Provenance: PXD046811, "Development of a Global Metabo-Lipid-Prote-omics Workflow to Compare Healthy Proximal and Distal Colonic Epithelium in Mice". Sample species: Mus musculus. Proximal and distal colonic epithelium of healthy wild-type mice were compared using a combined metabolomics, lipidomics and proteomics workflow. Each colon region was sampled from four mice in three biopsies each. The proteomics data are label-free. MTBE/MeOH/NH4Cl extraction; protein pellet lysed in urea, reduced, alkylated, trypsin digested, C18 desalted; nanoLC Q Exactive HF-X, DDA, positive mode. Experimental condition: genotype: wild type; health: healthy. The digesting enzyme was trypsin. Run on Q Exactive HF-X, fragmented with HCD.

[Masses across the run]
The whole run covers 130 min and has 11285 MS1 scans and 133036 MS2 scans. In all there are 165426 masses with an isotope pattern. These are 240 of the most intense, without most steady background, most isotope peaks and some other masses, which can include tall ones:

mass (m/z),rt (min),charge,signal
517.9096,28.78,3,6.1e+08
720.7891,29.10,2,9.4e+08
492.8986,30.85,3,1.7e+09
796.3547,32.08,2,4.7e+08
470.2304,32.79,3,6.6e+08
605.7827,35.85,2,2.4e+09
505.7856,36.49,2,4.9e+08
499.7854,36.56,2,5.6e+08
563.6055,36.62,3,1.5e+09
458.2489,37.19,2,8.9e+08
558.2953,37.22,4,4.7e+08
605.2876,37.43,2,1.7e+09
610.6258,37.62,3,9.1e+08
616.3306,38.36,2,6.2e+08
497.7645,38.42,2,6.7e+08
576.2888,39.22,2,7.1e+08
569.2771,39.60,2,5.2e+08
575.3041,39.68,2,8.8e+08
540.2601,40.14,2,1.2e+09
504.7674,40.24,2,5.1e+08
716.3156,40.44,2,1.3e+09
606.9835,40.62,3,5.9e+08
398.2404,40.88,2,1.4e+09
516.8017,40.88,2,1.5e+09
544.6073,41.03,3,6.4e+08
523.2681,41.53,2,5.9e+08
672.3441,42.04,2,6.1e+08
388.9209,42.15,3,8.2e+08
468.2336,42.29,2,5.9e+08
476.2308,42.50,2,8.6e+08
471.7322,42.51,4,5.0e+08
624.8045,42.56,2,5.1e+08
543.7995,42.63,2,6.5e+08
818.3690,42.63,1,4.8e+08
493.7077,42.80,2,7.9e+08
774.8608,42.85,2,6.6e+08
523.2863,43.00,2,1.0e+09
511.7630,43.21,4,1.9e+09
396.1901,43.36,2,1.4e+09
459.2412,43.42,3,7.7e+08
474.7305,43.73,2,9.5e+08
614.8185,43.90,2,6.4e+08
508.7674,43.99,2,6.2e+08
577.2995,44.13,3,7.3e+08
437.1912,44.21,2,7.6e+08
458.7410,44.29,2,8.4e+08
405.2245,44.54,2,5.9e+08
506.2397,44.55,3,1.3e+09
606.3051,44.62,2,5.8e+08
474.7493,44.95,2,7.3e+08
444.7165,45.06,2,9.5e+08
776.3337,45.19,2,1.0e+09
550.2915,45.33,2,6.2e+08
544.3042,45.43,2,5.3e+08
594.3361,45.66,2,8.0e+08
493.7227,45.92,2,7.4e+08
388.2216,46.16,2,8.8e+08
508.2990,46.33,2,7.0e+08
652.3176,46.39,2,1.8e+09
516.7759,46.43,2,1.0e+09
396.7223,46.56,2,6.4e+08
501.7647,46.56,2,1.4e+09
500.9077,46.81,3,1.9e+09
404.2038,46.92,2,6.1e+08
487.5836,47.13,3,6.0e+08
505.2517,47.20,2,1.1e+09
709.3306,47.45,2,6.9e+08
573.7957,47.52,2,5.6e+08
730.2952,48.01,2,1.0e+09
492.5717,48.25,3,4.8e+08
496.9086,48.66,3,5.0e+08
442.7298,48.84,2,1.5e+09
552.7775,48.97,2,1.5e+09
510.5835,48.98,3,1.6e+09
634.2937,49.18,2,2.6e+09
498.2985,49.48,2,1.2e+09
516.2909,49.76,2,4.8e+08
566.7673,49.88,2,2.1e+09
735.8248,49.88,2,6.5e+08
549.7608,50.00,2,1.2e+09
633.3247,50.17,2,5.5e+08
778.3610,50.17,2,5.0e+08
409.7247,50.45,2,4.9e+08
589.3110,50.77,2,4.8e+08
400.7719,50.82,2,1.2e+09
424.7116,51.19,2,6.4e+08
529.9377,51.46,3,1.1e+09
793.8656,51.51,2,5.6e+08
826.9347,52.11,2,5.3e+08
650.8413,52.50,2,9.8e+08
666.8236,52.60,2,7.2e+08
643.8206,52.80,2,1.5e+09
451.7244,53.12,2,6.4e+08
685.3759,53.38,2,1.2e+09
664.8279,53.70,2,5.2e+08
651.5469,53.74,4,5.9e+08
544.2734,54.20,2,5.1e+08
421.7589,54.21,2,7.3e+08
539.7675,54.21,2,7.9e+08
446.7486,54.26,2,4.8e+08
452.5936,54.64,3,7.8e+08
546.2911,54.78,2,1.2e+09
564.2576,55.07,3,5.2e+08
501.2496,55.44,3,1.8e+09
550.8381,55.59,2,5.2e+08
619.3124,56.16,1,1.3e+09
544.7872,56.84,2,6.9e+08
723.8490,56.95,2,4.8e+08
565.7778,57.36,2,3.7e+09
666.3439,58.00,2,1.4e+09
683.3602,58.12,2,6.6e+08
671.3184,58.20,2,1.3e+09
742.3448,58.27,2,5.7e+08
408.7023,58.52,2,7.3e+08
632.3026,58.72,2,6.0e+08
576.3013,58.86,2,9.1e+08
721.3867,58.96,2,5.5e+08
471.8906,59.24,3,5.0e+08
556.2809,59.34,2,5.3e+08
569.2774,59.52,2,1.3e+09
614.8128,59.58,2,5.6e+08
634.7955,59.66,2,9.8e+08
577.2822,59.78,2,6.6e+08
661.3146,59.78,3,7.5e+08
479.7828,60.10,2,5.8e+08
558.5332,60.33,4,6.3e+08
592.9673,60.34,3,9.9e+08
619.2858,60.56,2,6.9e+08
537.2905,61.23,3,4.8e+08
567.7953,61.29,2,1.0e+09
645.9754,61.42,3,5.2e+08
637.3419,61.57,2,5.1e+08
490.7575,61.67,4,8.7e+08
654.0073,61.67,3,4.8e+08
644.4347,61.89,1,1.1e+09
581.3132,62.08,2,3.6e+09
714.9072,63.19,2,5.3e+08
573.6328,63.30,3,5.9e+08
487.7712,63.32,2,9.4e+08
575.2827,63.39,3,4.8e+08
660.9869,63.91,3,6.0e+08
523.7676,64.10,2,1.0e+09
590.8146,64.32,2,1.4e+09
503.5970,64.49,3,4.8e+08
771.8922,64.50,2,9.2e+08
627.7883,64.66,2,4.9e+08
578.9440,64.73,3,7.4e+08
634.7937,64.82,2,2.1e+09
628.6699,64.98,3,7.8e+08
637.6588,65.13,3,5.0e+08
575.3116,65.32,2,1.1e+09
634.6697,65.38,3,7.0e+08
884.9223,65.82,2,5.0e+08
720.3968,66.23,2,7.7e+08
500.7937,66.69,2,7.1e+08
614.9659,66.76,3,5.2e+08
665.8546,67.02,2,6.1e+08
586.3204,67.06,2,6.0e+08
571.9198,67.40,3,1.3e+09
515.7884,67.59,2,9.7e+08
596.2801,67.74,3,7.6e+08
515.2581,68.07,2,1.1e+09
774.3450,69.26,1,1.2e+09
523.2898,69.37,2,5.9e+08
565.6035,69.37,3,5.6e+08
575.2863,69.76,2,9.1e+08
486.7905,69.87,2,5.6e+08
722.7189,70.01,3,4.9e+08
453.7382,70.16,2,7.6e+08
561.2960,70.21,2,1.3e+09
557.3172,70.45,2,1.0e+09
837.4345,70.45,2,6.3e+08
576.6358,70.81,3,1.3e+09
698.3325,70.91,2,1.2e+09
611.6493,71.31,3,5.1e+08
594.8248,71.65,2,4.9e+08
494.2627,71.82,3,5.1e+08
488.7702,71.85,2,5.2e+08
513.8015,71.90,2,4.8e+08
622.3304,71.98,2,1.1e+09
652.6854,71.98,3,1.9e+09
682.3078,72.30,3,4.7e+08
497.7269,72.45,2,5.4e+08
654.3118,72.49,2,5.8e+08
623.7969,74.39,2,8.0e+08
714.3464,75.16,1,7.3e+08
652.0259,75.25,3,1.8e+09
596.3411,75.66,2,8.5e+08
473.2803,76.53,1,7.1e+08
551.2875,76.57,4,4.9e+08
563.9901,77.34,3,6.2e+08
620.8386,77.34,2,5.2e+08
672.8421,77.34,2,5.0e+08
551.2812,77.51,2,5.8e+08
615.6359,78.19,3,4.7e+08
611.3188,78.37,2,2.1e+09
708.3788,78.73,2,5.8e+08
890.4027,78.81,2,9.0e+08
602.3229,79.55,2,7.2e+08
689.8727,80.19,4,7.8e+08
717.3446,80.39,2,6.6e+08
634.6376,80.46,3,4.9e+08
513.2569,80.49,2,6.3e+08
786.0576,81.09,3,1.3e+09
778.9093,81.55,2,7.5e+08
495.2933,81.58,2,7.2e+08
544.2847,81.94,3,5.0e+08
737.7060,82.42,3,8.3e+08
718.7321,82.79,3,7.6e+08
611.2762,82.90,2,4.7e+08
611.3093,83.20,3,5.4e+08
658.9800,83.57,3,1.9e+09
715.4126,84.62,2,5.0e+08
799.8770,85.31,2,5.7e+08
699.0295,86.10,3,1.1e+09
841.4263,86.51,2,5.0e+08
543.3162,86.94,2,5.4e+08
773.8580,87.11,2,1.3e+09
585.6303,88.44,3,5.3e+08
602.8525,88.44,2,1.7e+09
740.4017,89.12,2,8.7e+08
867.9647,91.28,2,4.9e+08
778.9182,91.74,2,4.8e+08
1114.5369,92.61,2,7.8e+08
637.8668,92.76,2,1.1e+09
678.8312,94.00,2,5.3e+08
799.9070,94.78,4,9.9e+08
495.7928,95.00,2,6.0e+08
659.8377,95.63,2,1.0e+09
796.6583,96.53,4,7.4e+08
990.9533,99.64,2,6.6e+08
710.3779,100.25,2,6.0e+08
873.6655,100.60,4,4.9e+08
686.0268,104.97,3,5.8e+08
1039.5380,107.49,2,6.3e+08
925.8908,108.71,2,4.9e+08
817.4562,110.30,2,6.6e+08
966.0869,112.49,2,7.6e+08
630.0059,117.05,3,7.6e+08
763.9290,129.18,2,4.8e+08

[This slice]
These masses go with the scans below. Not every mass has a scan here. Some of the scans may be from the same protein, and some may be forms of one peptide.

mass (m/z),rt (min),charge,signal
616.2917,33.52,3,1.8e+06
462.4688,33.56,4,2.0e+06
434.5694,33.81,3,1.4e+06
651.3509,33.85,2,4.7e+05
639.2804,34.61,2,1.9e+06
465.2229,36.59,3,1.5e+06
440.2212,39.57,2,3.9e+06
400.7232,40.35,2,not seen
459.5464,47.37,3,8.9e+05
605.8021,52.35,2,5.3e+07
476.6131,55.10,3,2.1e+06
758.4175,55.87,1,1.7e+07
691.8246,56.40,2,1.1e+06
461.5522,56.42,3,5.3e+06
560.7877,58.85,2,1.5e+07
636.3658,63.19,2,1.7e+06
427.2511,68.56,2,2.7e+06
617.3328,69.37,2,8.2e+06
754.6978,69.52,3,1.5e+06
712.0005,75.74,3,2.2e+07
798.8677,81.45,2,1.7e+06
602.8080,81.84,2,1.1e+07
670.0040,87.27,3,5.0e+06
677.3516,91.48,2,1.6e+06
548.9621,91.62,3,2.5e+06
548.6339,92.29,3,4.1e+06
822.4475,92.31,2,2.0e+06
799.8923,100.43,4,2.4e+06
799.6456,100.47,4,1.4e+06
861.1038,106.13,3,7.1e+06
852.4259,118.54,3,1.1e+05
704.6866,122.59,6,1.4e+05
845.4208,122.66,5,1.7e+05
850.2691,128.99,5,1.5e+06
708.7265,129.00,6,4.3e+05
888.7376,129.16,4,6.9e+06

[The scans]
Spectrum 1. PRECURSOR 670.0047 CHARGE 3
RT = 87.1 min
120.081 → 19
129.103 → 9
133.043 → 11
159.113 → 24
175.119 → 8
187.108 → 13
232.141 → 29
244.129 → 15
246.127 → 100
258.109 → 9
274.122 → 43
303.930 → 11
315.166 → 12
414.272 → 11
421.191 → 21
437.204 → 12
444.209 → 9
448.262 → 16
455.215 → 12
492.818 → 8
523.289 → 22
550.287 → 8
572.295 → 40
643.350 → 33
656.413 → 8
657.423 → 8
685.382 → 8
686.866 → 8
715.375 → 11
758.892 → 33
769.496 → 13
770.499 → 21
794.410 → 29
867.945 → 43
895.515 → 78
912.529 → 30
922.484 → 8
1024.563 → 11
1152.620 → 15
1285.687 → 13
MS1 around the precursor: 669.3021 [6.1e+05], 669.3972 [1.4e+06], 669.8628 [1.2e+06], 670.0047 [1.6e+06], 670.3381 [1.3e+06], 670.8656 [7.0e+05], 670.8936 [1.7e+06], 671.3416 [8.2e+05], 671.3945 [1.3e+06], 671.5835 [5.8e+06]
Peak assignments: 120.08 (immonium F) | 133.04 (a1) | 175.12 (y1) | 232.14 (y2) | 246.13 (a2) | 274.12 (b2) | 421.19 (b3) | 643.35 (y11 2+) | 686.87 (y12 2+) | 715.38 (y13 2+) | 758.89 (y14 2+) | 794.41 (y15 2+) | 867.95 (y16 2+) | 912.53 (y8) | 1285.69 (y11)
Matches:
#1 C(cam)LFASGSPFEPVKLQDGR	99%

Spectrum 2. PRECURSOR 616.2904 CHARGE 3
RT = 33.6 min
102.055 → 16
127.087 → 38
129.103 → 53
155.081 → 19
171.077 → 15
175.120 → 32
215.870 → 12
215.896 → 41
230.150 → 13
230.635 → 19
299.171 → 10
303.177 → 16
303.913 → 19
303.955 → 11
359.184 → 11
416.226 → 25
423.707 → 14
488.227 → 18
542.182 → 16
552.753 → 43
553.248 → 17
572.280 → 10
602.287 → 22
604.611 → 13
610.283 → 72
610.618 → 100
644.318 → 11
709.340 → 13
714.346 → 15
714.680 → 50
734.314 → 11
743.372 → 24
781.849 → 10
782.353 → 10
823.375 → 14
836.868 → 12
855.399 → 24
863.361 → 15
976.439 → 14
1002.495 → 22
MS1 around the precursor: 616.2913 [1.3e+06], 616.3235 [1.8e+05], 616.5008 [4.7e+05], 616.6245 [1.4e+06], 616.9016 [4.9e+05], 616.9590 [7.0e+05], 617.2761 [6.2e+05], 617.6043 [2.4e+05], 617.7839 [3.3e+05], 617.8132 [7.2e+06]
Peak assignments: 102.06 (immonium E) | 175.12 (y1) | 230.64 (y3 2+) | 359.18 (y5 2+) | 423.71 (y6 2+) | 488.23 (y7 2+) | 552.75 (y8 2+) | 572.28 (y4-NH3) | 610.28 (p-H2O 3+) | 610.62 (p-NH3 3+) | 743.37 (b6) | 781.85 (y12 2+) | 782.35 (y12 2+ 13C) | 836.87 (b13 2+) | 855.40 (b7-NH3)
Matches:
#1 QRTLEDEEEQERER	99%

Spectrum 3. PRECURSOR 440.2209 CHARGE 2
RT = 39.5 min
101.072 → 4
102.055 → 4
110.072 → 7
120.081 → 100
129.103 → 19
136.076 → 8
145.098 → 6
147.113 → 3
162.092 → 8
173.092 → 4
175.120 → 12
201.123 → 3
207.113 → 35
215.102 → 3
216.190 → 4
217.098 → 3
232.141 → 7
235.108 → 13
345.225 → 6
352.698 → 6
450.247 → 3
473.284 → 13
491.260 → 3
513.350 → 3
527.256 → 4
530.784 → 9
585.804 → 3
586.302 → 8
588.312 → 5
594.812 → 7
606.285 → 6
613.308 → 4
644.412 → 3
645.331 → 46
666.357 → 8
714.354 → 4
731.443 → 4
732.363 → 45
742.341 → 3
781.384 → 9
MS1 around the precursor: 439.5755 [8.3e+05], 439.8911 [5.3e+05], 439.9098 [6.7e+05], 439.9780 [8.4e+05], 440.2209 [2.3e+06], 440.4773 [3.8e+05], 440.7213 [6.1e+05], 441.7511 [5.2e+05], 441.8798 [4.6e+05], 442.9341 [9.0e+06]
Peak assignments: 101.07 (immonium Q) | 120.08 (immonium F) | 175.12 (y1) | 207.11 (a2) | 217.10 (b2-H2O) | 232.14 (y2) | 235.11 (b2) | 345.23 (y3) | 473.28 (y4) | 588.31 (y5) | 645.33 (y6) | 714.35 (y7-H2O) | 732.36 (y7)
Matches:
#1 FSGDQLGR	99%

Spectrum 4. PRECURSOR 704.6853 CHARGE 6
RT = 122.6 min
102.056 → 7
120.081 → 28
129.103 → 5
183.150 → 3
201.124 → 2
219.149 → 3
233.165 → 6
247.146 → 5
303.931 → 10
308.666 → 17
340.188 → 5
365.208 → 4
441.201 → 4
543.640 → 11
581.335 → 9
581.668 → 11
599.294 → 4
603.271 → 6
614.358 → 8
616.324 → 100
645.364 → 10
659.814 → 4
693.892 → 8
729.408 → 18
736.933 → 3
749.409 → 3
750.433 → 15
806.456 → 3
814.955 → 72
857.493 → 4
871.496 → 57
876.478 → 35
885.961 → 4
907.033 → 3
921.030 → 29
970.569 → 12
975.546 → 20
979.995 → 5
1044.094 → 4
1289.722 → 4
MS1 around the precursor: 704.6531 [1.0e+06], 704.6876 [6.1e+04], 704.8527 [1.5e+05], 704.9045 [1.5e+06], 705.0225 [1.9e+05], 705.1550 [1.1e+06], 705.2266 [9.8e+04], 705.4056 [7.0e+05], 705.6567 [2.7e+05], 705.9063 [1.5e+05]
Peak assignments: 102.06 (immonium E) | 120.08 (immonium F) | 129.10 (y1-H2O) | 599.29 (y5-H2O) | 603.27 (b10 2+) | 659.81 (b11 2+) | 749.41 (y14 2+) | 885.96 (y16 2+) | 980.00 (y18 2+)
Matches:
#1 QLHHAC(cam)DTLELFPIDDVFLGMC(cam)LEVLGVKPTGHEGFK	60%
#2 another sequence or form	40%
Probable second peptide in the scan: KAQLVVIAHDVDPIELVVFLPALC(cam)R (4+, m/z 704.65): 616.32 (y5) | 729.41 (y6) | 876.48 (y7) | 975.55 (y8) | 1289.72 (b12)

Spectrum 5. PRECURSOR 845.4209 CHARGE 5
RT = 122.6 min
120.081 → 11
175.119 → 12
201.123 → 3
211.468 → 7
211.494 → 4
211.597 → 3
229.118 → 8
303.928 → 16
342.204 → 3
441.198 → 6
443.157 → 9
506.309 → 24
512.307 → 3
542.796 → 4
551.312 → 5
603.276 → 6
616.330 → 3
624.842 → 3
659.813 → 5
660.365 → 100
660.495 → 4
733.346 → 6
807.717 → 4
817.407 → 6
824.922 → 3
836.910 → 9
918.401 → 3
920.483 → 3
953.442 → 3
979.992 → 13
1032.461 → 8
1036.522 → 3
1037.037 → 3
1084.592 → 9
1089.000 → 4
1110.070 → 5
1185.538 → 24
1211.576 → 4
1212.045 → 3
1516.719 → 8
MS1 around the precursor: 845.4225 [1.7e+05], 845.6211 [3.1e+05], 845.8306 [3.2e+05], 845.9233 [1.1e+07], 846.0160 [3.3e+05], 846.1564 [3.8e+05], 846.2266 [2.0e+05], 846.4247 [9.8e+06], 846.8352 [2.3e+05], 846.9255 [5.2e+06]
Peak assignments: 120.08 (immonium F) | 603.28 (b10 2+) | 659.81 (b11 2+) | 733.35 (b12 2+) | 953.44 (b16 2+) | 979.99 (y18 2+) | 1110.07 (y20 2+)
Matches:
#1 QLHHAC(cam)DTLELFPIDDVFLGMC(cam)LEVLGVKPTGHEGFK	60%
#2 another sequence or form	40%

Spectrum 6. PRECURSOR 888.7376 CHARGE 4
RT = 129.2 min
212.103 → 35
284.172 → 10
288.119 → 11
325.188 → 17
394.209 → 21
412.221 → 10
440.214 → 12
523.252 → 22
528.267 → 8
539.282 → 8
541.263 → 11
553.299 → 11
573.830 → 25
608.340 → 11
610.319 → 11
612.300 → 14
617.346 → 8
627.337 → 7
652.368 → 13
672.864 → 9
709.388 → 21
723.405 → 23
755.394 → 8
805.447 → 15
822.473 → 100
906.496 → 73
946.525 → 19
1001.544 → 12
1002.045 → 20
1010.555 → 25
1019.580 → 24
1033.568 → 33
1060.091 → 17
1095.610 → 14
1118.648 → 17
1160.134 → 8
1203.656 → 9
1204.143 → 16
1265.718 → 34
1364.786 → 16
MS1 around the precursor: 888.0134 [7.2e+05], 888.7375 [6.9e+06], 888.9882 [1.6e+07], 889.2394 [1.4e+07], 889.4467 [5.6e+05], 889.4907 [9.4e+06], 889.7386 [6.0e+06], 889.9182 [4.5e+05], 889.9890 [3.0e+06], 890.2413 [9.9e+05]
Peak assignments: 212.10 (PN internal) | 284.17 (y2) | 288.12 (SEA internal) | 325.19 (PNL internal) | 412.22 (PNLS internal) | 440.21 (PENV internal) | 539.28 (PENVV internal) | 541.26 (PNLSE internal) | 553.30 (b5) | 610.32 (PENVVA internal) | 612.30 (PNLSEA internal) | 652.37 (b6) | 723.41 (b7) | 805.45 (b8-NH3) | 822.47 (b8) | 906.50 (y7) | 946.53 (y16 2+) | 1001.54 (y17-H2O 2+) | 1002.05 (y17-NH3 2+) | 1010.56 (y17 2+) | 1019.58 (y8) | 1033.57 (b10) | 1060.09 (y18 2+) | 1095.61 (y19 2+) | 1118.65 (y9) | 1160.13 (y20 2+) | 1203.66 (y21 2+) | 1265.72 (y10) | 1364.79 (y11)
Matches:
#1 LPENVVAVPNLSEAVQDADLLVFVIPHQFIHK	99%

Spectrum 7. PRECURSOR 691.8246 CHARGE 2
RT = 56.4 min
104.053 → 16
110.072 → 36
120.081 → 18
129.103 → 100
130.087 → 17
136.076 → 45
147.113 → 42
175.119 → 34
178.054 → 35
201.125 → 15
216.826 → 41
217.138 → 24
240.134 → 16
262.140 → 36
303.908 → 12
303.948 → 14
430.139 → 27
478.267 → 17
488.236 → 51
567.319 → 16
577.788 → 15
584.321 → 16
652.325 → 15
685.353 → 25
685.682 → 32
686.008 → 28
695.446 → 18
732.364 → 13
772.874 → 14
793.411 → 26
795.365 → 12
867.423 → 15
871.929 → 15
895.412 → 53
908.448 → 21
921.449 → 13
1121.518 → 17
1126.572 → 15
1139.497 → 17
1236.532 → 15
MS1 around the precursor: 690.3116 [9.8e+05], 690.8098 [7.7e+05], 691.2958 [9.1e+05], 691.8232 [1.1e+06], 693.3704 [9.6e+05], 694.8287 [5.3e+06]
Peak assignments: 104.05 (immonium M) | 120.08 (immonium F) | 129.10 (y1-H2O) | 130.09 (y1-NH3) | 136.08 (immonium Y) | 147.11 (y1) | 262.14 (y2) | 488.24 (y4) | 867.42 (a7) | 895.41 (b7) | 1121.52 (b9) | 1236.53 (b10)
Matches:
#1 MAFRYPEPEDK	90%

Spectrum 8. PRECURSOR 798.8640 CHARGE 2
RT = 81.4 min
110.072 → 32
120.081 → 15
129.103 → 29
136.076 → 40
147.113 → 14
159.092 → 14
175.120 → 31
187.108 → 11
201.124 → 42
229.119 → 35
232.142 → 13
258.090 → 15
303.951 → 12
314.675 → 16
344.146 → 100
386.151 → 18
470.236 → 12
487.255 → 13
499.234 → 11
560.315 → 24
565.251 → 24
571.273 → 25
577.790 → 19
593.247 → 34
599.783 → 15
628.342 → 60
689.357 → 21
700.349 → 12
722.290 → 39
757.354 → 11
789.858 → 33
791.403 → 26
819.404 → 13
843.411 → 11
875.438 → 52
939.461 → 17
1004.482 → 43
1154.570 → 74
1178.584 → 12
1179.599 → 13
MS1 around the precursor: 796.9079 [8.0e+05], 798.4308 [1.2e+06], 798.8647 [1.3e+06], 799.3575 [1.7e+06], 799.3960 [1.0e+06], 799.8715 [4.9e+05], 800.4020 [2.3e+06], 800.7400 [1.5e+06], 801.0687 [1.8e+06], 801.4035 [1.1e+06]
Peak assignments: 110.07 (immonium H) | 159.09 (immonium W) | 175.12 (y1) | 232.14 (y2) | 560.32 (y6) | 565.25 (a5) | 571.27 (y10 2+) | 593.25 (b5) | 599.78 (y11 2+) | 689.36 (y7) | 722.29 (b6) | 789.86 (p-H2O 2+) | 875.44 (y8) | 1004.48 (y9)
Matches:
#1 (pyro)-QTWGHEWESAGLGR	99%

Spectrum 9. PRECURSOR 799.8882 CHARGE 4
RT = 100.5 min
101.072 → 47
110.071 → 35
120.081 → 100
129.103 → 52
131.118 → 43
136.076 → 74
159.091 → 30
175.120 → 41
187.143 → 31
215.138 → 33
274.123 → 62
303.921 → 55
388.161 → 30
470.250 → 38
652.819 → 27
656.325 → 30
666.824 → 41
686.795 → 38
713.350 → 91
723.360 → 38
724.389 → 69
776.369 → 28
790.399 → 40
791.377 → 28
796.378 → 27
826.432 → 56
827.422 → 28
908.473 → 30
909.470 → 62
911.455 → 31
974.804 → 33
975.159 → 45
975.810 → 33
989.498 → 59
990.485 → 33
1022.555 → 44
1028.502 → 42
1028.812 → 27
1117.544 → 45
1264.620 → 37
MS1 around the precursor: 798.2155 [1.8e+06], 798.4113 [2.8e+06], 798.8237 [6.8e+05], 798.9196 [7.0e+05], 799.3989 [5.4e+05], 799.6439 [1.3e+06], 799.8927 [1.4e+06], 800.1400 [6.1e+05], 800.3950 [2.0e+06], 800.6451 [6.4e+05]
Peak assignments: 101.07 (immonium Q) | 110.07 (immonium H) | 120.08 (immonium F) | 136.08 (immonium Y) | 159.09 (immonium W) | 175.12 (y1) | 187.14 (LT-CO internal) | 215.14 (LT internal) | 274.12 (b2) | 388.16 (b3) | 470.25 (y4) | 656.33 (y5) | 666.82 (b11 2+) | 713.35 (y6) | 723.36 (b12 2+) | 826.43 (y7) | 974.80 (y24 3+) | 989.50 (y8) | 1117.54 (y9) | 1264.62 (y10)
Matches:
#1 IC(cam)NLTRPQEGYLMVQQFQYLGWASHR via the M+1 peak	35%
#2 IC(cam)NLTRPQEGYLMVQ(deam)QFQYLGWASHR	30%
#3 IC(cam)NLTRPQEGYLMVQQ(deam)FQYLGWASHR	20%
#4 another sequence or form	15%

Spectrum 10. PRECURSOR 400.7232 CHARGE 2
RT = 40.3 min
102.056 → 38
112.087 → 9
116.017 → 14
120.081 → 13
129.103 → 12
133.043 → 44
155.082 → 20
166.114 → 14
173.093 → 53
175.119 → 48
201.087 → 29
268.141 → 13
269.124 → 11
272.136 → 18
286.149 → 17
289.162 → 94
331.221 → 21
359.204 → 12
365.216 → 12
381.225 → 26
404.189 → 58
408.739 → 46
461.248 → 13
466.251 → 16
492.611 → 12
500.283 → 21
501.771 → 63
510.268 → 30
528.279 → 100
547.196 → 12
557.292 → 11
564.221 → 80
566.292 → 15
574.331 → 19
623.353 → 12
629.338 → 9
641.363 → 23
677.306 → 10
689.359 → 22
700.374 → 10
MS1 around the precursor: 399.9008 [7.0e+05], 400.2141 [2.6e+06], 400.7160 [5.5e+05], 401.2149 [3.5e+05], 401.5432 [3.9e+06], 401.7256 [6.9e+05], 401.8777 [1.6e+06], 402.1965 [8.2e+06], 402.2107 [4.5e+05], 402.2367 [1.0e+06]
Peak assignments: 102.06 (immonium E) | 112.09 (immonium R-NH3) | 155.08 (b2-H2O) | 173.09 (b2) | 175.12 (y1) | 331.22 (y2)
Matches:
#1 TAAPERR	90%

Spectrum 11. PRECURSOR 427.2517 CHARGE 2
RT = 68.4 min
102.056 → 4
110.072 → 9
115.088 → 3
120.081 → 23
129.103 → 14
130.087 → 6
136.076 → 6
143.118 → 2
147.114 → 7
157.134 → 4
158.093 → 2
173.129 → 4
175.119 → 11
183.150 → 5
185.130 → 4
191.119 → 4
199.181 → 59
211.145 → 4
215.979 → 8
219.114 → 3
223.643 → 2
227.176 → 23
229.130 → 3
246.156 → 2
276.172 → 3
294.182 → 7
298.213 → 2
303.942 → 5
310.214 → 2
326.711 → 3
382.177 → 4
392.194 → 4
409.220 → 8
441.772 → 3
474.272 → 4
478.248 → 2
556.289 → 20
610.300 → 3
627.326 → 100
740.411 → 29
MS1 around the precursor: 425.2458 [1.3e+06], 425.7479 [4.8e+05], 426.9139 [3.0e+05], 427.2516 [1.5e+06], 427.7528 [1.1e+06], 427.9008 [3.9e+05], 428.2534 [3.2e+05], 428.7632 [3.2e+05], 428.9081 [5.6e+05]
Peak assignments: 120.08 (immonium F) | 136.08 (immonium Y) | 157.13 (LA-CO internal) | 158.09 (y1-NH3) | 175.12 (y1) | 185.13 (LA internal) | 191.12 (AF-CO internal) | 199.18 (a2) | 219.11 (AF internal) | 227.18 (b2) | 229.13 (y2-NH3) | 246.16 (y2) | 298.21 (b3) | 382.18 (AFY internal) | 392.19 (y3-NH3) | 409.22 (y3) | 556.29 (y4) | 610.30 (y5-NH3) | 627.33 (y5) | 740.41 (y6)
Matches:
#1 ILAFYAR	99%

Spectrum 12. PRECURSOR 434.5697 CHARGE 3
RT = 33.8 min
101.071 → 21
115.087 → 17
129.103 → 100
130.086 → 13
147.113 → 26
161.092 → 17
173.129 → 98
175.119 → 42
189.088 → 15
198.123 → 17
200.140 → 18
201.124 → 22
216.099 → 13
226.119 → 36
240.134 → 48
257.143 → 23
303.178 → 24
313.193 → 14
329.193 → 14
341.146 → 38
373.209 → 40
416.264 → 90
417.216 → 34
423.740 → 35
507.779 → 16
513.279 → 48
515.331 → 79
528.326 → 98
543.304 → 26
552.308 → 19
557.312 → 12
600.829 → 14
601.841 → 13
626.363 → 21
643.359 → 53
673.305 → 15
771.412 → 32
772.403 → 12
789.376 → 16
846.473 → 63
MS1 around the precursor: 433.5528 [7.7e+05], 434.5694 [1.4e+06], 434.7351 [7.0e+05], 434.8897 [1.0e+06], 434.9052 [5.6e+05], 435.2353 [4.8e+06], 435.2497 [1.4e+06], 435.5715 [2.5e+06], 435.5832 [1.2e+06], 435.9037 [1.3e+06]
Peak assignments: 129.10 (y1-H2O) | 130.09 (y1-NH3) | 147.11 (y1) | 161.09 (a2) | 189.09 (b2) | 373.21 (y3) | 507.78 (y9 2+) | 552.31 (y5-NH3) | 557.31 (y10 2+) | 600.83 (y11 2+)
Matches:
#1 TSVTEKSPVPEK	90%

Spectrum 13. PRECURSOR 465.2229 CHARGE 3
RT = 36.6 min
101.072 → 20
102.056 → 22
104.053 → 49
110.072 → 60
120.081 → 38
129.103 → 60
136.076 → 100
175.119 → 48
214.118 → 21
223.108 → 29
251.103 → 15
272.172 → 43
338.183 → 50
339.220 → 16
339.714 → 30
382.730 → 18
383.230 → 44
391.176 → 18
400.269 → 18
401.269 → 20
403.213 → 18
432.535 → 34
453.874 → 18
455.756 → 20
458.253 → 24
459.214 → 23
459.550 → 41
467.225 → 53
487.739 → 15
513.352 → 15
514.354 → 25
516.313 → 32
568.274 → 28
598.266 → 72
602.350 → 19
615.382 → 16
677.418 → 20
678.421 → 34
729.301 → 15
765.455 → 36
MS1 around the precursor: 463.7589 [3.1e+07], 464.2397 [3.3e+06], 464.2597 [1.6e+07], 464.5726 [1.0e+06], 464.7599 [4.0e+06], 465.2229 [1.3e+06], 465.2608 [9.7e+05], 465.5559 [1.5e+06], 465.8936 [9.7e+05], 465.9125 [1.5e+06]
Peak assignments: 101.07 (a1) | 110.07 (immonium H) | 120.08 (immonium F) | 175.12 (y1) | 272.17 (y2) | 391.18 (b7-H2O 2+) | 458.25 (y3) | 459.21 (p-H2O 3+) | 459.55 (p-NH3 3+) | 487.74 (y7 2+)
Matches:
#1 QSGFHNQHWPR	90%

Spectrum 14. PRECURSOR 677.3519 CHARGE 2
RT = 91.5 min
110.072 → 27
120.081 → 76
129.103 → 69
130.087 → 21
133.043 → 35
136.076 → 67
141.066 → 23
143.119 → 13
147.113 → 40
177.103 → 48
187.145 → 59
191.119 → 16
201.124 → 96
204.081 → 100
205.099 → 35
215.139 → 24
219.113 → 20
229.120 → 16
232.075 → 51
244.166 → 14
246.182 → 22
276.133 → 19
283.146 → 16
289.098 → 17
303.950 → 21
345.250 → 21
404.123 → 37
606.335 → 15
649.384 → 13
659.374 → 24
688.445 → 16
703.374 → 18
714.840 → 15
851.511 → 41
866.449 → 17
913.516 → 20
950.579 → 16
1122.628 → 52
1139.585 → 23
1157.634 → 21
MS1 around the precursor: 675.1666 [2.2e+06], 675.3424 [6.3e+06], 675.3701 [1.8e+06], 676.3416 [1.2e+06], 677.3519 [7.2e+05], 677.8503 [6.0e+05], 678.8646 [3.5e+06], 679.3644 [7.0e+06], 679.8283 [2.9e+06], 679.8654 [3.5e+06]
Peak assignments: 129.10 (y1-H2O) | 130.09 (y1-NH3) | 133.04 (a1) | 136.08 (immonium Y) | 147.11 (y1) | 204.08 (a2) | 232.08 (b2) | 246.18 (y2) | 289.10 (b3) | 345.25 (y3) | 404.12 (b4) | 688.45 (y6) | 851.51 (y7) | 950.58 (y8) | 1122.63 (y10)
Matches:
#1 C(cam)AGDVYMLVVVK	99%

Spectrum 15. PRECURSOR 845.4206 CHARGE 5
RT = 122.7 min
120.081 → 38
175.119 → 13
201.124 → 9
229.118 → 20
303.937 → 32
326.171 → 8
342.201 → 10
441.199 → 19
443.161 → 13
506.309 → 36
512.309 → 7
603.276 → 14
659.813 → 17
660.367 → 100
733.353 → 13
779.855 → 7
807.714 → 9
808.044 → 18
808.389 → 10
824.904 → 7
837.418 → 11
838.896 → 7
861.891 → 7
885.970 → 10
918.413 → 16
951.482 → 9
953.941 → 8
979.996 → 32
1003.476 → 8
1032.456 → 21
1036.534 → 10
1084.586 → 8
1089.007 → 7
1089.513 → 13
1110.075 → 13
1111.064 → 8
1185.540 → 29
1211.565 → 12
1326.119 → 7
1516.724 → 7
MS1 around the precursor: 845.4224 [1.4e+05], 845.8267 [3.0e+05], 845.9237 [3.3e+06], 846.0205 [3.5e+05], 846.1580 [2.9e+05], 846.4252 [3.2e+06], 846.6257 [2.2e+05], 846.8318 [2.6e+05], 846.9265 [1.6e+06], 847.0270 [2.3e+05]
Peak assignments: 120.08 (immonium F) | 326.17 (PID internal) | 342.20 (LEV internal) | 441.20 (PIDD internal) | 603.28 (b10 2+) | 659.81 (b11 2+) | 733.35 (b12 2+) | 885.97 (y16 2+) | 951.48 (y17 2+) | 980.00 (y18 2+) | 1036.53 (y19 2+) | 1110.08 (y20 2+)
Matches:
#1 QLHHAC(cam)DTLELFPIDDVFLGMC(cam)LEVLGVKPTGHEGFK	60%
#2 another sequence or form	40%

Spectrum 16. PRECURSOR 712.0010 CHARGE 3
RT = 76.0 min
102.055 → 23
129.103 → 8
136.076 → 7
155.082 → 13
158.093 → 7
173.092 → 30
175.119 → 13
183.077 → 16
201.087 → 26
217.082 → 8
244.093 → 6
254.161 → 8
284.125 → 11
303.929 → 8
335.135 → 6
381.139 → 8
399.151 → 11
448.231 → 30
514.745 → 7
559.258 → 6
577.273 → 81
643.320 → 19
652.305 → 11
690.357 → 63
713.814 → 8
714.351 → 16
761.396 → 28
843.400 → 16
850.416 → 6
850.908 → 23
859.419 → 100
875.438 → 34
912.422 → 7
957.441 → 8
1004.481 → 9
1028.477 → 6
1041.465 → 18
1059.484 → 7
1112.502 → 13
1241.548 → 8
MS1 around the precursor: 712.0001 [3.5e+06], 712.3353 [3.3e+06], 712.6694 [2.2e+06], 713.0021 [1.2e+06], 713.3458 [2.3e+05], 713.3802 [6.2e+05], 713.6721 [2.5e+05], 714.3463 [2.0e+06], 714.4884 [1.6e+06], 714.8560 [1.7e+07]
Peak assignments: 102.06 (a1) | 136.08 (immonium Y) | 158.09 (y1-NH3) | 173.09 (a2) | 175.12 (y1) | 183.08 (b2-H2O) | 201.09 (b2) | 217.08 (TD internal) | 244.09 (EN internal) | 254.16 (PR internal) | 284.13 (b3-H2O) | 399.15 (b4-H2O) | 448.23 (y3) | 559.26 (y4-H2O) | 577.27 (y4) | 643.32 (PRPYE internal) | 652.31 (b6-H2O) | 690.36 (y5) | 713.81 (b13-H2O 2+) | 761.40 (y6) | 850.42 (y14-H2O 2+) | 850.91 (y14-NH3 2+) | 859.42 (y14 2+) | 875.44 (y7) | 912.42 (b8-H2O) | 1004.48 (y8) | 1041.47 (b9-H2O) | 1059.48 (b9) | 1112.50 (b10-H2O) | 1241.55 (b11-H2O)
Matches:
#1 EATDPRPYEAENAIESWR	99%

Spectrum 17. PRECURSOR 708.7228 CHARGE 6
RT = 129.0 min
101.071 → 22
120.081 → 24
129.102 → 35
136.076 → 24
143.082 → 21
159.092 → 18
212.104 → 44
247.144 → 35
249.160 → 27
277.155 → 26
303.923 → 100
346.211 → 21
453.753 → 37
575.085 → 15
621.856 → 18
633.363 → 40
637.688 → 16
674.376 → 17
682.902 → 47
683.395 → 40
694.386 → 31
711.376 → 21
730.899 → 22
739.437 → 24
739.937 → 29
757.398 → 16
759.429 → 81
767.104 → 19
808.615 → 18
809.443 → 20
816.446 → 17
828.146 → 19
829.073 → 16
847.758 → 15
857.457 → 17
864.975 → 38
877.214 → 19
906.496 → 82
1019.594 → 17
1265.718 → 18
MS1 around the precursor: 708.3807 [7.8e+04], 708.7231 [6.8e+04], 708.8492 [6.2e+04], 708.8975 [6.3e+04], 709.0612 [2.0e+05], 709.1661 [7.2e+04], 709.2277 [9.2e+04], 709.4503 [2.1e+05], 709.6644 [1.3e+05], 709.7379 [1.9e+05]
Peak assignments: 101.07 (immonium Q) | 120.08 (immonium F) | 129.10 (y1-H2O) | 136.08 (immonium Y) | 212.10 (PN internal) | 247.14 (VF internal) | 249.16 (a2) | 277.16 (b2) | 346.21 (a3) | 453.75 (y7 2+) | 633.36 (y10 2+) | 674.38 (b12 2+) | 682.90 (y11 2+) | 739.44 (y12 2+) | 739.94 (y12 2+ 13C) | 759.43 (b14 2+) | 809.44 (y6) | 864.98 (b16 2+) | 906.50 (y7) | 1265.72 (y10)
Matches:
#1 YLPGHKLPENVVAVPNLSEAVQDADLLVFVIPHQFIHK	90%

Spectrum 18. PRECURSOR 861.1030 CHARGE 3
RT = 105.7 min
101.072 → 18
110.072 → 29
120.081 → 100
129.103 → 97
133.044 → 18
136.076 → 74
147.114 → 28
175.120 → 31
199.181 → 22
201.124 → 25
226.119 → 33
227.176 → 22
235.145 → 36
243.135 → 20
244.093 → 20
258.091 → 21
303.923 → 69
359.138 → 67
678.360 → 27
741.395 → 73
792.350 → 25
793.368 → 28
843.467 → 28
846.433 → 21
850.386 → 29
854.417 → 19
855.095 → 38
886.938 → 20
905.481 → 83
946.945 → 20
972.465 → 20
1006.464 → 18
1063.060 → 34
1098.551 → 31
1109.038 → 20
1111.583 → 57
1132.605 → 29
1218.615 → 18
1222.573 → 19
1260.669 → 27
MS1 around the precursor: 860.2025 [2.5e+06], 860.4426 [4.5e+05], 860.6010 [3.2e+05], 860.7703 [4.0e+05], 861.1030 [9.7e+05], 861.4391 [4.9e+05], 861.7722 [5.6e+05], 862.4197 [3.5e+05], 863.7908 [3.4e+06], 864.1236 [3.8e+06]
Peak assignments: 101.07 (immonium Q) | 120.08 (immonium F) | 133.04 (immonium C(cam)) | 175.12 (y1) | 678.36 (y5) | 850.39 (b7) | 855.10 (p-H2O 3+) | 886.94 (b15-H2O 2+) | 905.48 (y7) | 1132.61 (y9) | 1222.57 (b10) | 1260.67 (y10)
Matches:
#1 KMVTTEC(cam)PQFVQNINIENLFR	90%

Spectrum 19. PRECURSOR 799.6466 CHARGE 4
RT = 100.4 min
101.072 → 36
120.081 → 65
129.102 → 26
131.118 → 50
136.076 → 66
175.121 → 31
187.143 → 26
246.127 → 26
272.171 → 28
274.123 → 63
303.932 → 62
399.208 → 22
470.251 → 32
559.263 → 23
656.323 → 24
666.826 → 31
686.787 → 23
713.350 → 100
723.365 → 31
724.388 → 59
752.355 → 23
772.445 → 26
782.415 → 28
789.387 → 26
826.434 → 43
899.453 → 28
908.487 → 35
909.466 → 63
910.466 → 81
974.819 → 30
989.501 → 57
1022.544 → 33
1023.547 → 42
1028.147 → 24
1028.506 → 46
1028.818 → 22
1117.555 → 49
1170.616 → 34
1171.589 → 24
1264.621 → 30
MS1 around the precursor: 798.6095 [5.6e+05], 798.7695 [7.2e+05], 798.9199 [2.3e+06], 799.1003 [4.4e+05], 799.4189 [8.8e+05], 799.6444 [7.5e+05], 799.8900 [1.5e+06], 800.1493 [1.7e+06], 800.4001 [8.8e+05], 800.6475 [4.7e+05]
Peak assignments: 101.07 (immonium Q) | 120.08 (immonium F) | 136.08 (immonium Y) | 175.12 (y1) | 246.13 (a2) | 274.12 (b2) | 399.21 (y3) | 470.25 (y4) | 656.32 (y5) | 666.83 (b11 2+) | 713.35 (y6) | 723.37 (b12 2+) | 752.36 (y12-NH3 2+) | 826.43 (y7) | 974.82 (y24 3+) | 989.50 (y8) | 1028.15 (y25 3+) | 1117.56 (y9) | 1264.62 (y10)
Matches:
#1 IC(cam)NLTRPQEGYLMVQQFQYLGWASHR	99%

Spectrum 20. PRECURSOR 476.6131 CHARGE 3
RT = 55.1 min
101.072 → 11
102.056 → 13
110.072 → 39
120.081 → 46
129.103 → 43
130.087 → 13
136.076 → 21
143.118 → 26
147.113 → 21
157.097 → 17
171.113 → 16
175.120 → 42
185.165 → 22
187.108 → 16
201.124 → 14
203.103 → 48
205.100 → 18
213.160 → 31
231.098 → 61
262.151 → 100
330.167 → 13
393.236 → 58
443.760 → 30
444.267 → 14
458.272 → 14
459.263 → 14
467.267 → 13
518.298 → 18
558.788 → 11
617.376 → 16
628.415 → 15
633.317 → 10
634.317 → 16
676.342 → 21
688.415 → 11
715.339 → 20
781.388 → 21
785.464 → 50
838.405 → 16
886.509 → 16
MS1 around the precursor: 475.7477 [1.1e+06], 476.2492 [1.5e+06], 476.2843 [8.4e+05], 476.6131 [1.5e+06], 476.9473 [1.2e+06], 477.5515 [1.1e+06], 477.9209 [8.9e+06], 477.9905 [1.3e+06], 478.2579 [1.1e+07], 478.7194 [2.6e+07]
Peak assignments: 102.06 (immonium E) | 175.12 (y1) | 203.10 (a2) | 231.10 (b2) | 330.17 (b3) | 393.24 (y8 2+) | 443.76 (y9 2+) | 617.38 (y6) | 688.42 (y7) | 785.46 (y8) | 886.51 (y9)
Matches:
#1 TEVLVTPAGVASKR	99%

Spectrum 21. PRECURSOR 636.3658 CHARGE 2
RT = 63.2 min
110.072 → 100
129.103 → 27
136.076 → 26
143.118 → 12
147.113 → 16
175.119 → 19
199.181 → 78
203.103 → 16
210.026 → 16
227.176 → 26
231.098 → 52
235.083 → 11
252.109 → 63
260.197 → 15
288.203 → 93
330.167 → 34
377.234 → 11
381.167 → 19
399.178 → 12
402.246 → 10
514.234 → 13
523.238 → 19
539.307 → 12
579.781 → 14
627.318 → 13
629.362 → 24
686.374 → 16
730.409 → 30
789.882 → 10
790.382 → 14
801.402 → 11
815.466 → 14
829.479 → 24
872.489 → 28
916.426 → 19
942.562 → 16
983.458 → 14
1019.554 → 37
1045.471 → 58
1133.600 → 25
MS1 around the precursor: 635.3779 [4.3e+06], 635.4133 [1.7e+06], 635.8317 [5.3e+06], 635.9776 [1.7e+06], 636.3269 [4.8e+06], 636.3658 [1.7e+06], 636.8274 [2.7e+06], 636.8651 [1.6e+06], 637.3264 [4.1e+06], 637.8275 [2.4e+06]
Against scan 20, the neutral mass is about 156.10 Da lighter. The peaks in common include that scan's b2 and b3. Shifted by that mass: that scan's y8 to 629.36 (y7 here), y9 to 730.41 (y8 here).
Peak assignments: 129.10 (y1-H2O) | 147.11 (y1) | 203.10 (a2) | 231.10 (b2) | 330.17 (b3) | 629.36 (y7) | 730.41 (y8) | 829.48 (y9) | 942.56 (y10)
Matches:
#1 TEVLVTPAGVASK	99%
Probable second peptide in the scan: HNFGPITTDIR (2+, m/z 635.83): 175.12 (y1) | 252.11 (b2) | 288.20 (y2) | 399.18 (b3) | 815.47 (y7) | 872.49 (y8) | 983.46 (b9) | 1019.55 (y9) | 1133.60 (y10)

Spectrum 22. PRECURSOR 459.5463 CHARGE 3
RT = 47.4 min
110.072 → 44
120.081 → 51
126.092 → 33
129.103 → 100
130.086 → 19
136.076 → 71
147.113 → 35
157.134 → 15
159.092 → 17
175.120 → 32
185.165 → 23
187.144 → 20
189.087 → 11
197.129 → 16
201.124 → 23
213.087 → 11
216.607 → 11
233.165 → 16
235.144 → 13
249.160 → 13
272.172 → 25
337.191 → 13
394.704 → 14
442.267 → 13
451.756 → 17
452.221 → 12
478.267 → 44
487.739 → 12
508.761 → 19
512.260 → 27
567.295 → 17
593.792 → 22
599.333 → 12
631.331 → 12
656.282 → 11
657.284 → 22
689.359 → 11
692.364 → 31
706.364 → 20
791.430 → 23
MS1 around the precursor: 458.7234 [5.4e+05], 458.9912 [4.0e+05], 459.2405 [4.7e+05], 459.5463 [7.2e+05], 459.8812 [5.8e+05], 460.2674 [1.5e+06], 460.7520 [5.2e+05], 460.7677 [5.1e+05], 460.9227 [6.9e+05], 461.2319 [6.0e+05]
Against scan 13, this peptide measures about 17.03 Da lighter. The peaks in common include that scan's y1, y2 and y7 2+.
Peak assignments: 110.07 (immonium H) | 120.08 (immonium F) | 159.09 (immonium W) | 175.12 (y1) | 272.17 (y2) | 487.74 (y7 2+)
Matches:
#1 (pyro)-QSGFHNQHWPR	90%
Probable second peptide in the scan: KVVDPFSK (2+, m/z 460.27): 147.11 (y1) | 442.27 (b4) | 478.27 (y4) | 692.36 (y6) | 791.43 (y7)

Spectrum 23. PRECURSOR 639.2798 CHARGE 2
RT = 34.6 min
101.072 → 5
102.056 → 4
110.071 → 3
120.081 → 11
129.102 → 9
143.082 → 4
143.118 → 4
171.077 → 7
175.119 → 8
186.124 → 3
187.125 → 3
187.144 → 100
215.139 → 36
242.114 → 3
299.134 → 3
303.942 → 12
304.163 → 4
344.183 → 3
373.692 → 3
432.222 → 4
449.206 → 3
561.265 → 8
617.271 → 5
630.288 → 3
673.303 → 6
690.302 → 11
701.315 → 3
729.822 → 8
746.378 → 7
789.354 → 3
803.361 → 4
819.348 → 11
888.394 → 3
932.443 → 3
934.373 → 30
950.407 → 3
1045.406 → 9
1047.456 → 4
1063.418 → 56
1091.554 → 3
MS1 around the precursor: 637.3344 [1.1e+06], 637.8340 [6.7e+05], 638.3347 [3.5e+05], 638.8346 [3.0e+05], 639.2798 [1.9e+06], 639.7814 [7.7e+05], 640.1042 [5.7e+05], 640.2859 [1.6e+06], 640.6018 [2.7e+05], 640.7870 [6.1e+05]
Peak assignments: 101.07 (immonium Q) | 102.06 (immonium E) | 175.12 (y1) | 187.14 (a2) | 215.14 (b2) | 304.16 (y2) | 344.18 (b3) | 432.22 (y3) | 561.27 (y4) | 690.30 (y5) | 819.35 (y6) | 934.37 (y7) | 1045.41 (y8-H2O) | 1063.42 (y8)
Matches:
#1 TLEDEEEQER	99%

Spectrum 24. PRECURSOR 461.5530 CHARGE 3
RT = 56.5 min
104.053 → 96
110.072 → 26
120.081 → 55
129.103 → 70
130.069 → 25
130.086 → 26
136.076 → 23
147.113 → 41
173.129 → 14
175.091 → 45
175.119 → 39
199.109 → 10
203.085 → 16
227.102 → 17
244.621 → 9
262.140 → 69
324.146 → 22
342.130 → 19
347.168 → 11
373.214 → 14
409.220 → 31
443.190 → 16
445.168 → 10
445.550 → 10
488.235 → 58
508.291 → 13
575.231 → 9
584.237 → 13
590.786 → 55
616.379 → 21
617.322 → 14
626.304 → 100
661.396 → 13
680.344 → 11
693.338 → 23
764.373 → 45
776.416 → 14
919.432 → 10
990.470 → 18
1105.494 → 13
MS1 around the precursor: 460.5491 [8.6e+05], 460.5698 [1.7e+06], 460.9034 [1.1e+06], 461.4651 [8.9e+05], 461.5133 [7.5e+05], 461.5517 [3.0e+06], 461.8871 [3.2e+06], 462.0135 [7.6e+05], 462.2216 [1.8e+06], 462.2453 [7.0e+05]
Same neutral mass as scan 7, at another charge and at about the same time. Shared peaks include scan 7's y1, y2 and y4.
Peak assignments: 104.05 (immonium M) | 120.08 (immonium F) | 129.10 (y1-H2O) | 130.09 (y1-NH3) | 136.08 (immonium Y) | 147.11 (y1) | 175.09 (a2) | 199.11 (PE-CO internal) | 203.09 (b2) | 227.10 (PE internal) | 244.62 (y4 2+) | 262.14 (y2) | 342.13 (PED internal) | 488.24 (y4) | 590.79 (y9 2+) | 626.30 (y10 2+)
Matches:
#1 MAFRYPEPEDK	99%

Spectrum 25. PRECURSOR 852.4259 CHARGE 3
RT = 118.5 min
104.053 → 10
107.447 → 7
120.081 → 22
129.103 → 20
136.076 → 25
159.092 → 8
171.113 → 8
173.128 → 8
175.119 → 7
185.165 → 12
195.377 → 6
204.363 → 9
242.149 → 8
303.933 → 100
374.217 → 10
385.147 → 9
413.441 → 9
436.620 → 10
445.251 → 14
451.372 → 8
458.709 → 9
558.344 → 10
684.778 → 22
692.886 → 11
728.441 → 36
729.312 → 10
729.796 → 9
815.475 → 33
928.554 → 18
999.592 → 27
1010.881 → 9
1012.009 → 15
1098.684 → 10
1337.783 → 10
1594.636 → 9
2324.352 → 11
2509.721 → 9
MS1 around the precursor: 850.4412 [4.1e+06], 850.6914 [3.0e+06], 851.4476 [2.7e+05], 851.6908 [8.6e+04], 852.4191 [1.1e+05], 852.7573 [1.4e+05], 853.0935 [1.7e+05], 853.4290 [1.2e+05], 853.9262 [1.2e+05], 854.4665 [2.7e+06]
Peak assignments: 120.08 (immonium F) | 136.08 (immonium Y) | 175.12 (y1) | 242.15 (AAV internal) | 374.22 (y3) | 445.25 (y4) | 558.34 (y5) | 728.44 (y7) | 815.48 (y8) | 928.55 (y9) | 999.59 (y10) | 1098.68 (y11)
Matches:
#1 YC(cam)TFNDDIQGTAAVALSGLLAAQR	90%

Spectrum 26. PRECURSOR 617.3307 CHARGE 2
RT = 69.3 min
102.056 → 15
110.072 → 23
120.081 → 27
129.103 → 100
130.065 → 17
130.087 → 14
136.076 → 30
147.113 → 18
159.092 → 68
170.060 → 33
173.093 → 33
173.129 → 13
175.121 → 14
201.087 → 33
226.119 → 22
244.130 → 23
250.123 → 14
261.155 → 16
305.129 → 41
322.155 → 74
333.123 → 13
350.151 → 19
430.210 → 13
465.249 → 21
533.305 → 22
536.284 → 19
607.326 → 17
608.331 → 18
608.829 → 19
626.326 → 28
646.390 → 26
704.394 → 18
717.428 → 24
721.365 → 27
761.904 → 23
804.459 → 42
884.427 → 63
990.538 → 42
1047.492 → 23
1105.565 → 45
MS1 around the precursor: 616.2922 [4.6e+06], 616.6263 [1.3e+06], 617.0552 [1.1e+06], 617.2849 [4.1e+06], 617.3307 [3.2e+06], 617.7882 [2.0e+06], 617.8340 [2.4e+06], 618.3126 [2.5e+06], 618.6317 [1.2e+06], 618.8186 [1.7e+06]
Peak assignments: 159.09 (immonium W) | 175.12 (y1) | 226.12 (b2-H2O) | 244.13 (b2) | 430.21 (b3) | 533.31 (y5) | 608.33 (p-H2O 2+) | 608.83 (p-H2O 2+ 13C) | 646.39 (y6) | 717.43 (y7) | 804.46 (y8) | 990.54 (y9) | 1105.57 (y10)
Matches:
#1 KDWSALSSLAR	90%
Probable second peptide in the scan: WYYNAAGFNK (2+, m/z 617.29): 147.11 (y1) | 261.16 (y2) | 350.15 (b2) | 465.25 (y4) | 536.28 (y5) | 721.37 (y7) | 884.43 (y8) | 1047.49 (y9)

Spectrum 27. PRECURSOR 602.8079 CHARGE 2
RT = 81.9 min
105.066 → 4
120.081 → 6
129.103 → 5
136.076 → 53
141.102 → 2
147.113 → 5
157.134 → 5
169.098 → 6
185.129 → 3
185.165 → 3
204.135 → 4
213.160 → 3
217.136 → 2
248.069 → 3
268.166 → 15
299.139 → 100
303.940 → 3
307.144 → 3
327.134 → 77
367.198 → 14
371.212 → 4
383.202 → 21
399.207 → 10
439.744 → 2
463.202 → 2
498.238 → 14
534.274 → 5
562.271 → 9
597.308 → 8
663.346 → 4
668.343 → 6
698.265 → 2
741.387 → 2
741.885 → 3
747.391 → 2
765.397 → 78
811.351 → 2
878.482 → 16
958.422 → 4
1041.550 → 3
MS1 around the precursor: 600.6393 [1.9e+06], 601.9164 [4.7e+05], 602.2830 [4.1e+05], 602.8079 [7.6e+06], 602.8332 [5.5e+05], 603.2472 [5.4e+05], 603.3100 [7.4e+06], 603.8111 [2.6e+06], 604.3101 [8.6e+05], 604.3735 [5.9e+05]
Peak assignments: 129.10 (y1-H2O) | 136.08 (immonium Y) | 141.10 (PA-CO internal) | 147.11 (y1) | 169.10 (PA internal) | 204.14 (y2) | 268.17 (PAV internal) | 299.14 (a2) | 327.13 (b2) | 367.20 (y3) | 383.20 (y7 2+) | 399.21 (PAVM internal) | 439.74 (y8 2+) | 498.24 (y4) | 562.27 (PAVMY internal) | 597.31 (y5) | 668.34 (y6) | 765.40 (y7) | 878.48 (y8) | 1041.55 (y9)
Matches:
#1 YYIPAVMYGK	99%

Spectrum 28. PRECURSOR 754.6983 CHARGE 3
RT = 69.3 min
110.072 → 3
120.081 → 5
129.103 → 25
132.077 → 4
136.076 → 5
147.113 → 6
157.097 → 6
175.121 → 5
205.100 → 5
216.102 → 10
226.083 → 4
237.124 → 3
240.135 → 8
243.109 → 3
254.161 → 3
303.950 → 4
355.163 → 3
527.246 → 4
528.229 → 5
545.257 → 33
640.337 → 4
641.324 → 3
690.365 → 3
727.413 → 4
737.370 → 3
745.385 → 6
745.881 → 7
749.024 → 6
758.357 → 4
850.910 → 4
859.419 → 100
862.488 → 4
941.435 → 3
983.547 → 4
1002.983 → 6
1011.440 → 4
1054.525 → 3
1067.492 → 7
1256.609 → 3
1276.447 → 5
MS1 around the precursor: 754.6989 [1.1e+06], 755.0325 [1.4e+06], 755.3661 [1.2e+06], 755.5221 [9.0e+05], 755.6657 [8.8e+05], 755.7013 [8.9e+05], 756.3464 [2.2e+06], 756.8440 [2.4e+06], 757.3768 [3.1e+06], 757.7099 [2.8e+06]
Against scan 16, this peptide measures about 128.09 Da heavier. The peaks in common include scan 16's y1, y5 and y14 2+.
Peak assignments: 136.08 (immonium Y) | 175.12 (y1) | 216.10 (y3-NH3 2+) | 240.14 (b2-H2O) | 254.16 (PR internal) | 527.25 (b5-H2O) | 528.23 (b5-NH3) | 545.26 (b5) | 690.37 (y5) | 749.02 (p-NH3 3+) | 850.91 (y14-NH3 2+) | 859.42 (y14 2+) | 1002.98 (y17 2+) | 1067.49 (y18 2+)
Matches:
#1 KEATDPRPYEAENAIESWR	90%

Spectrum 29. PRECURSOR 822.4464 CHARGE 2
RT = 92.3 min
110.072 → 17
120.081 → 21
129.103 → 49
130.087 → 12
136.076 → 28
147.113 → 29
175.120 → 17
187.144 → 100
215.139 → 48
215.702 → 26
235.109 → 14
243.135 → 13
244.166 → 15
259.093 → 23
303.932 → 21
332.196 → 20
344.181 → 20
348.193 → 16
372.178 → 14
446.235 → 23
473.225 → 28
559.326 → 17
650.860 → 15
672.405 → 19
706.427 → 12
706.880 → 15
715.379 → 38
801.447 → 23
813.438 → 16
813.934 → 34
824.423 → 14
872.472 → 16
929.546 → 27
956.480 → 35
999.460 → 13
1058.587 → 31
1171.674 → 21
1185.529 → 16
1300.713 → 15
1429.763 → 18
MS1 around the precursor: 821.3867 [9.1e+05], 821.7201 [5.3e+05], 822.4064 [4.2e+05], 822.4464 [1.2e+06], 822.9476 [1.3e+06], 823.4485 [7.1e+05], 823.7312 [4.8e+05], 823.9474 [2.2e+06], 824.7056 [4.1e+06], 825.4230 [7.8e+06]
Peak assignments: 129.10 (y1-H2O) | 130.09 (y1-NH3) | 147.11 (y1) | 187.14 (a2) | 215.14 (b2) | 243.14 (IE internal) | 259.09 (EE internal) | 332.20 (y3) | 344.18 (b3) | 372.18 (IEE internal) | 446.24 (y4) | 473.23 (b4) | 559.33 (y5) | 650.86 (y11 2+) | 672.41 (y6) | 715.38 (y12 2+) | 801.45 (y7) | 813.44 (p-H2O 2+) | 813.93 (p-NH3 2+) | 929.55 (y8) | 1058.59 (y9) | 1171.67 (y10) | 1300.71 (y11) | 1429.76 (y12)
Matches:
#1 TIEELEKELLNGQK	99%

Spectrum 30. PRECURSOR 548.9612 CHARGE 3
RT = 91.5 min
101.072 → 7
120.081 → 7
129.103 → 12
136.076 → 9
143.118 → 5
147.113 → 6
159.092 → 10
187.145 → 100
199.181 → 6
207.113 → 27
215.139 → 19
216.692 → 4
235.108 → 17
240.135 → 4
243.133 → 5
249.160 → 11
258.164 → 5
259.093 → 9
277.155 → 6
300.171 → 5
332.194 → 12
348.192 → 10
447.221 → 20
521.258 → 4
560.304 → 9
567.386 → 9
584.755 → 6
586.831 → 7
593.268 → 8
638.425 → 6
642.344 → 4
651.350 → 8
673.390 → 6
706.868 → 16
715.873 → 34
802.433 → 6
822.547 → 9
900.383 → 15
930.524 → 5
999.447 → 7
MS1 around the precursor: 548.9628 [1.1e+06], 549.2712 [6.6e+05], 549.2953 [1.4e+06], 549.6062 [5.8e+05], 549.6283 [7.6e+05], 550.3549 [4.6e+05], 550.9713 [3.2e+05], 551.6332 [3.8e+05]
Relative to scan 29, this peptide measures about 0.98 Da heavier. The peaks in common include that scan's b2, y1 and y3. Moved by the same mass: scan 29's y4 to 447.22, y5 to 560.30, y6 to 673.39, y7 to 802.43, y8 to 930.52.
Peak assignments: 101.07 (immonium Q) | 129.10 (y1-H2O) | 147.11 (y1) | 187.15 (a2) | 215.14 (b2) | 243.13 (IE internal) | 259.09 (EE internal) | 332.19 (y3) | 447.22 (y4) | 560.30 (y5) | 586.83 (y10 2+) | 642.34 (y11-H2O 2+) | 651.35 (y11 2+) | 673.39 (y6) | 706.87 (y12-H2O 2+) | 715.87 (y12 2+) | 802.43 (y7) | 930.52 (y8)
Matches:
#1 TIEELEKELLN(deam)GQK	99%

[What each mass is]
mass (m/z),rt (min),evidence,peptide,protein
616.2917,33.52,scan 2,QRTLEDEEEQERER,Lad1
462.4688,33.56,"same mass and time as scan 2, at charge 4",QRTLEDEEEQERER,Lad1
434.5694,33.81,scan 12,TSVTEKSPVPEK,Lad1
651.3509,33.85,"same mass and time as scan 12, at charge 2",TSVTEKSPVPEK,Lad1
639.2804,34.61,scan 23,TLEDEEEQER,Lad1
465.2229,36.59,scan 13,QSGFHNQHWPR,Bcl2l14
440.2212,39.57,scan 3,FSGDQLGR,Bcl2l14
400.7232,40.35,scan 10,TAAPERR,Lad1
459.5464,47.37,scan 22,(pyro)-QSGFHNQHWPR,Bcl2l14
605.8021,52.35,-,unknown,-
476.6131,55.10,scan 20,TEVLVTPAGVASKR,Lad1
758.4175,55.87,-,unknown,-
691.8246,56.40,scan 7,MAFRYPEPEDK,Me2
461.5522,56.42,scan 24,MAFRYPEPEDK,Me2
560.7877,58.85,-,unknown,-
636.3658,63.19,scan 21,TEVLVTPAGVASK,Lad1
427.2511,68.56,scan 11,ILAFYAR,Bcl2l14
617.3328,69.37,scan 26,KDWSALSSLAR,Lad1
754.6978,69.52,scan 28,KEATDPRPYEAENAIESWR,Capza2
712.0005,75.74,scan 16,EATDPRPYEAENAIESWR,Capza2
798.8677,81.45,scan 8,(pyro)-QTWGHEWESAGLGR,B3gnt7
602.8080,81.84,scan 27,YYIPAVMYGK,B3gnt7
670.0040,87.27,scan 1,C(cam)LFASGSPFEPVKLQDGR,Me2
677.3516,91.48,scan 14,C(cam)AGDVYMLVVVK,B3gnt7
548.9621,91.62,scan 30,TIEELEKELLN(deam)GQK,Gpd1l
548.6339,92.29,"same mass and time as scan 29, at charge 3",TIEELEKELLNGQK,Gpd1l
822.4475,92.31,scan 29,TIEELEKELLNGQK,Gpd1l
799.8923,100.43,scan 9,IC(cam)NLTRPQEGYLMVQQFQYLGWASHR via the M+1 peak (modification uncertain),Ptprk
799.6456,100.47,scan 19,IC(cam)NLTRPQEGYLMVQQFQYLGWASHR,Ptprk
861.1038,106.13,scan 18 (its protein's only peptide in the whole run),KMVTTEC(cam)PQFVQNINIENLFR,S100a8 (rests on one peptide)
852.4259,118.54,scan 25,YC(cam)TFNDDIQGTAAVALSGLLAAQR,Me2
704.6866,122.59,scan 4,QLHHAC(cam)DTLELFPIDDVFLGMC(cam)LEVLGVKPTGHEGFK (uncertain),"B3gnt7, if the peptide is right"
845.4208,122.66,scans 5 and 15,QLHHAC(cam)DTLELFPIDDVFLGMC(cam)LEVLGVKPTGHEGFK (uncertain),"B3gnt7, if the peptide is right"
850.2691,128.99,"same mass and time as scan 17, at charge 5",YLPGHKLPENVVAVPNLSEAVQDADLLVFVIPHQFIHK,Gpd1l
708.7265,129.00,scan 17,YLPGHKLPENVVAVPNLSEAVQDADLLVFVIPHQFIHK,Gpd1l
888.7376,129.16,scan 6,LPENVVAVPNLSEAVQDADLLVFVIPHQFIHK,Gpd1l

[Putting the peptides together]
- Scans 1, 7, 24 and 25: 3 peptides of NAD-dependent malic enzyme, mitochondrial (Me2, Q99KE1). These scans cover residues 273-296, 441-458 and 539-549 of its 589 residues.
- Scans 2, 10, 12, 20, 21, 23 and 26: 7 peptides of Ladinin-1 (Lad1, P57016). These scans cover residues 6-30, 234-245, 252-258 and 440-453 of its 528 residues.
- Scans 3, 11, 13 and 22: 3 peptides of Apoptosis facilitator Bcl-2-like protein 14 (Bcl2l14, Q9CPT0). These scans cover residues 26-32, 126-136 and 219-226 of its 328 residues.
- Scans 6, 17, 29 and 30: 3 peptides of Glycerol-3-phosphate dehydrogenase 1-like protein (Gpd1l, Q3ULJ0). These scans cover residues 65-102 and 285-298 of its 351 residues.
- Scans 8, 14 and 27: 3 peptides of UDP-GlcNAc:betaGal beta-1,3-N-acetylglucosaminyltransferase 7 (B3gnt7, Q8K0J2). These scans cover residues 126-137, 151-164 and 278-287 of its 397 residues. Scans 4, 5 and 15 may belong here too.
- Scans 16 and 28: 2 peptides of F-actin-capping protein subunit alpha-2 (Capza2, P47754). These scans cover residues 103-121 of its 286 residues.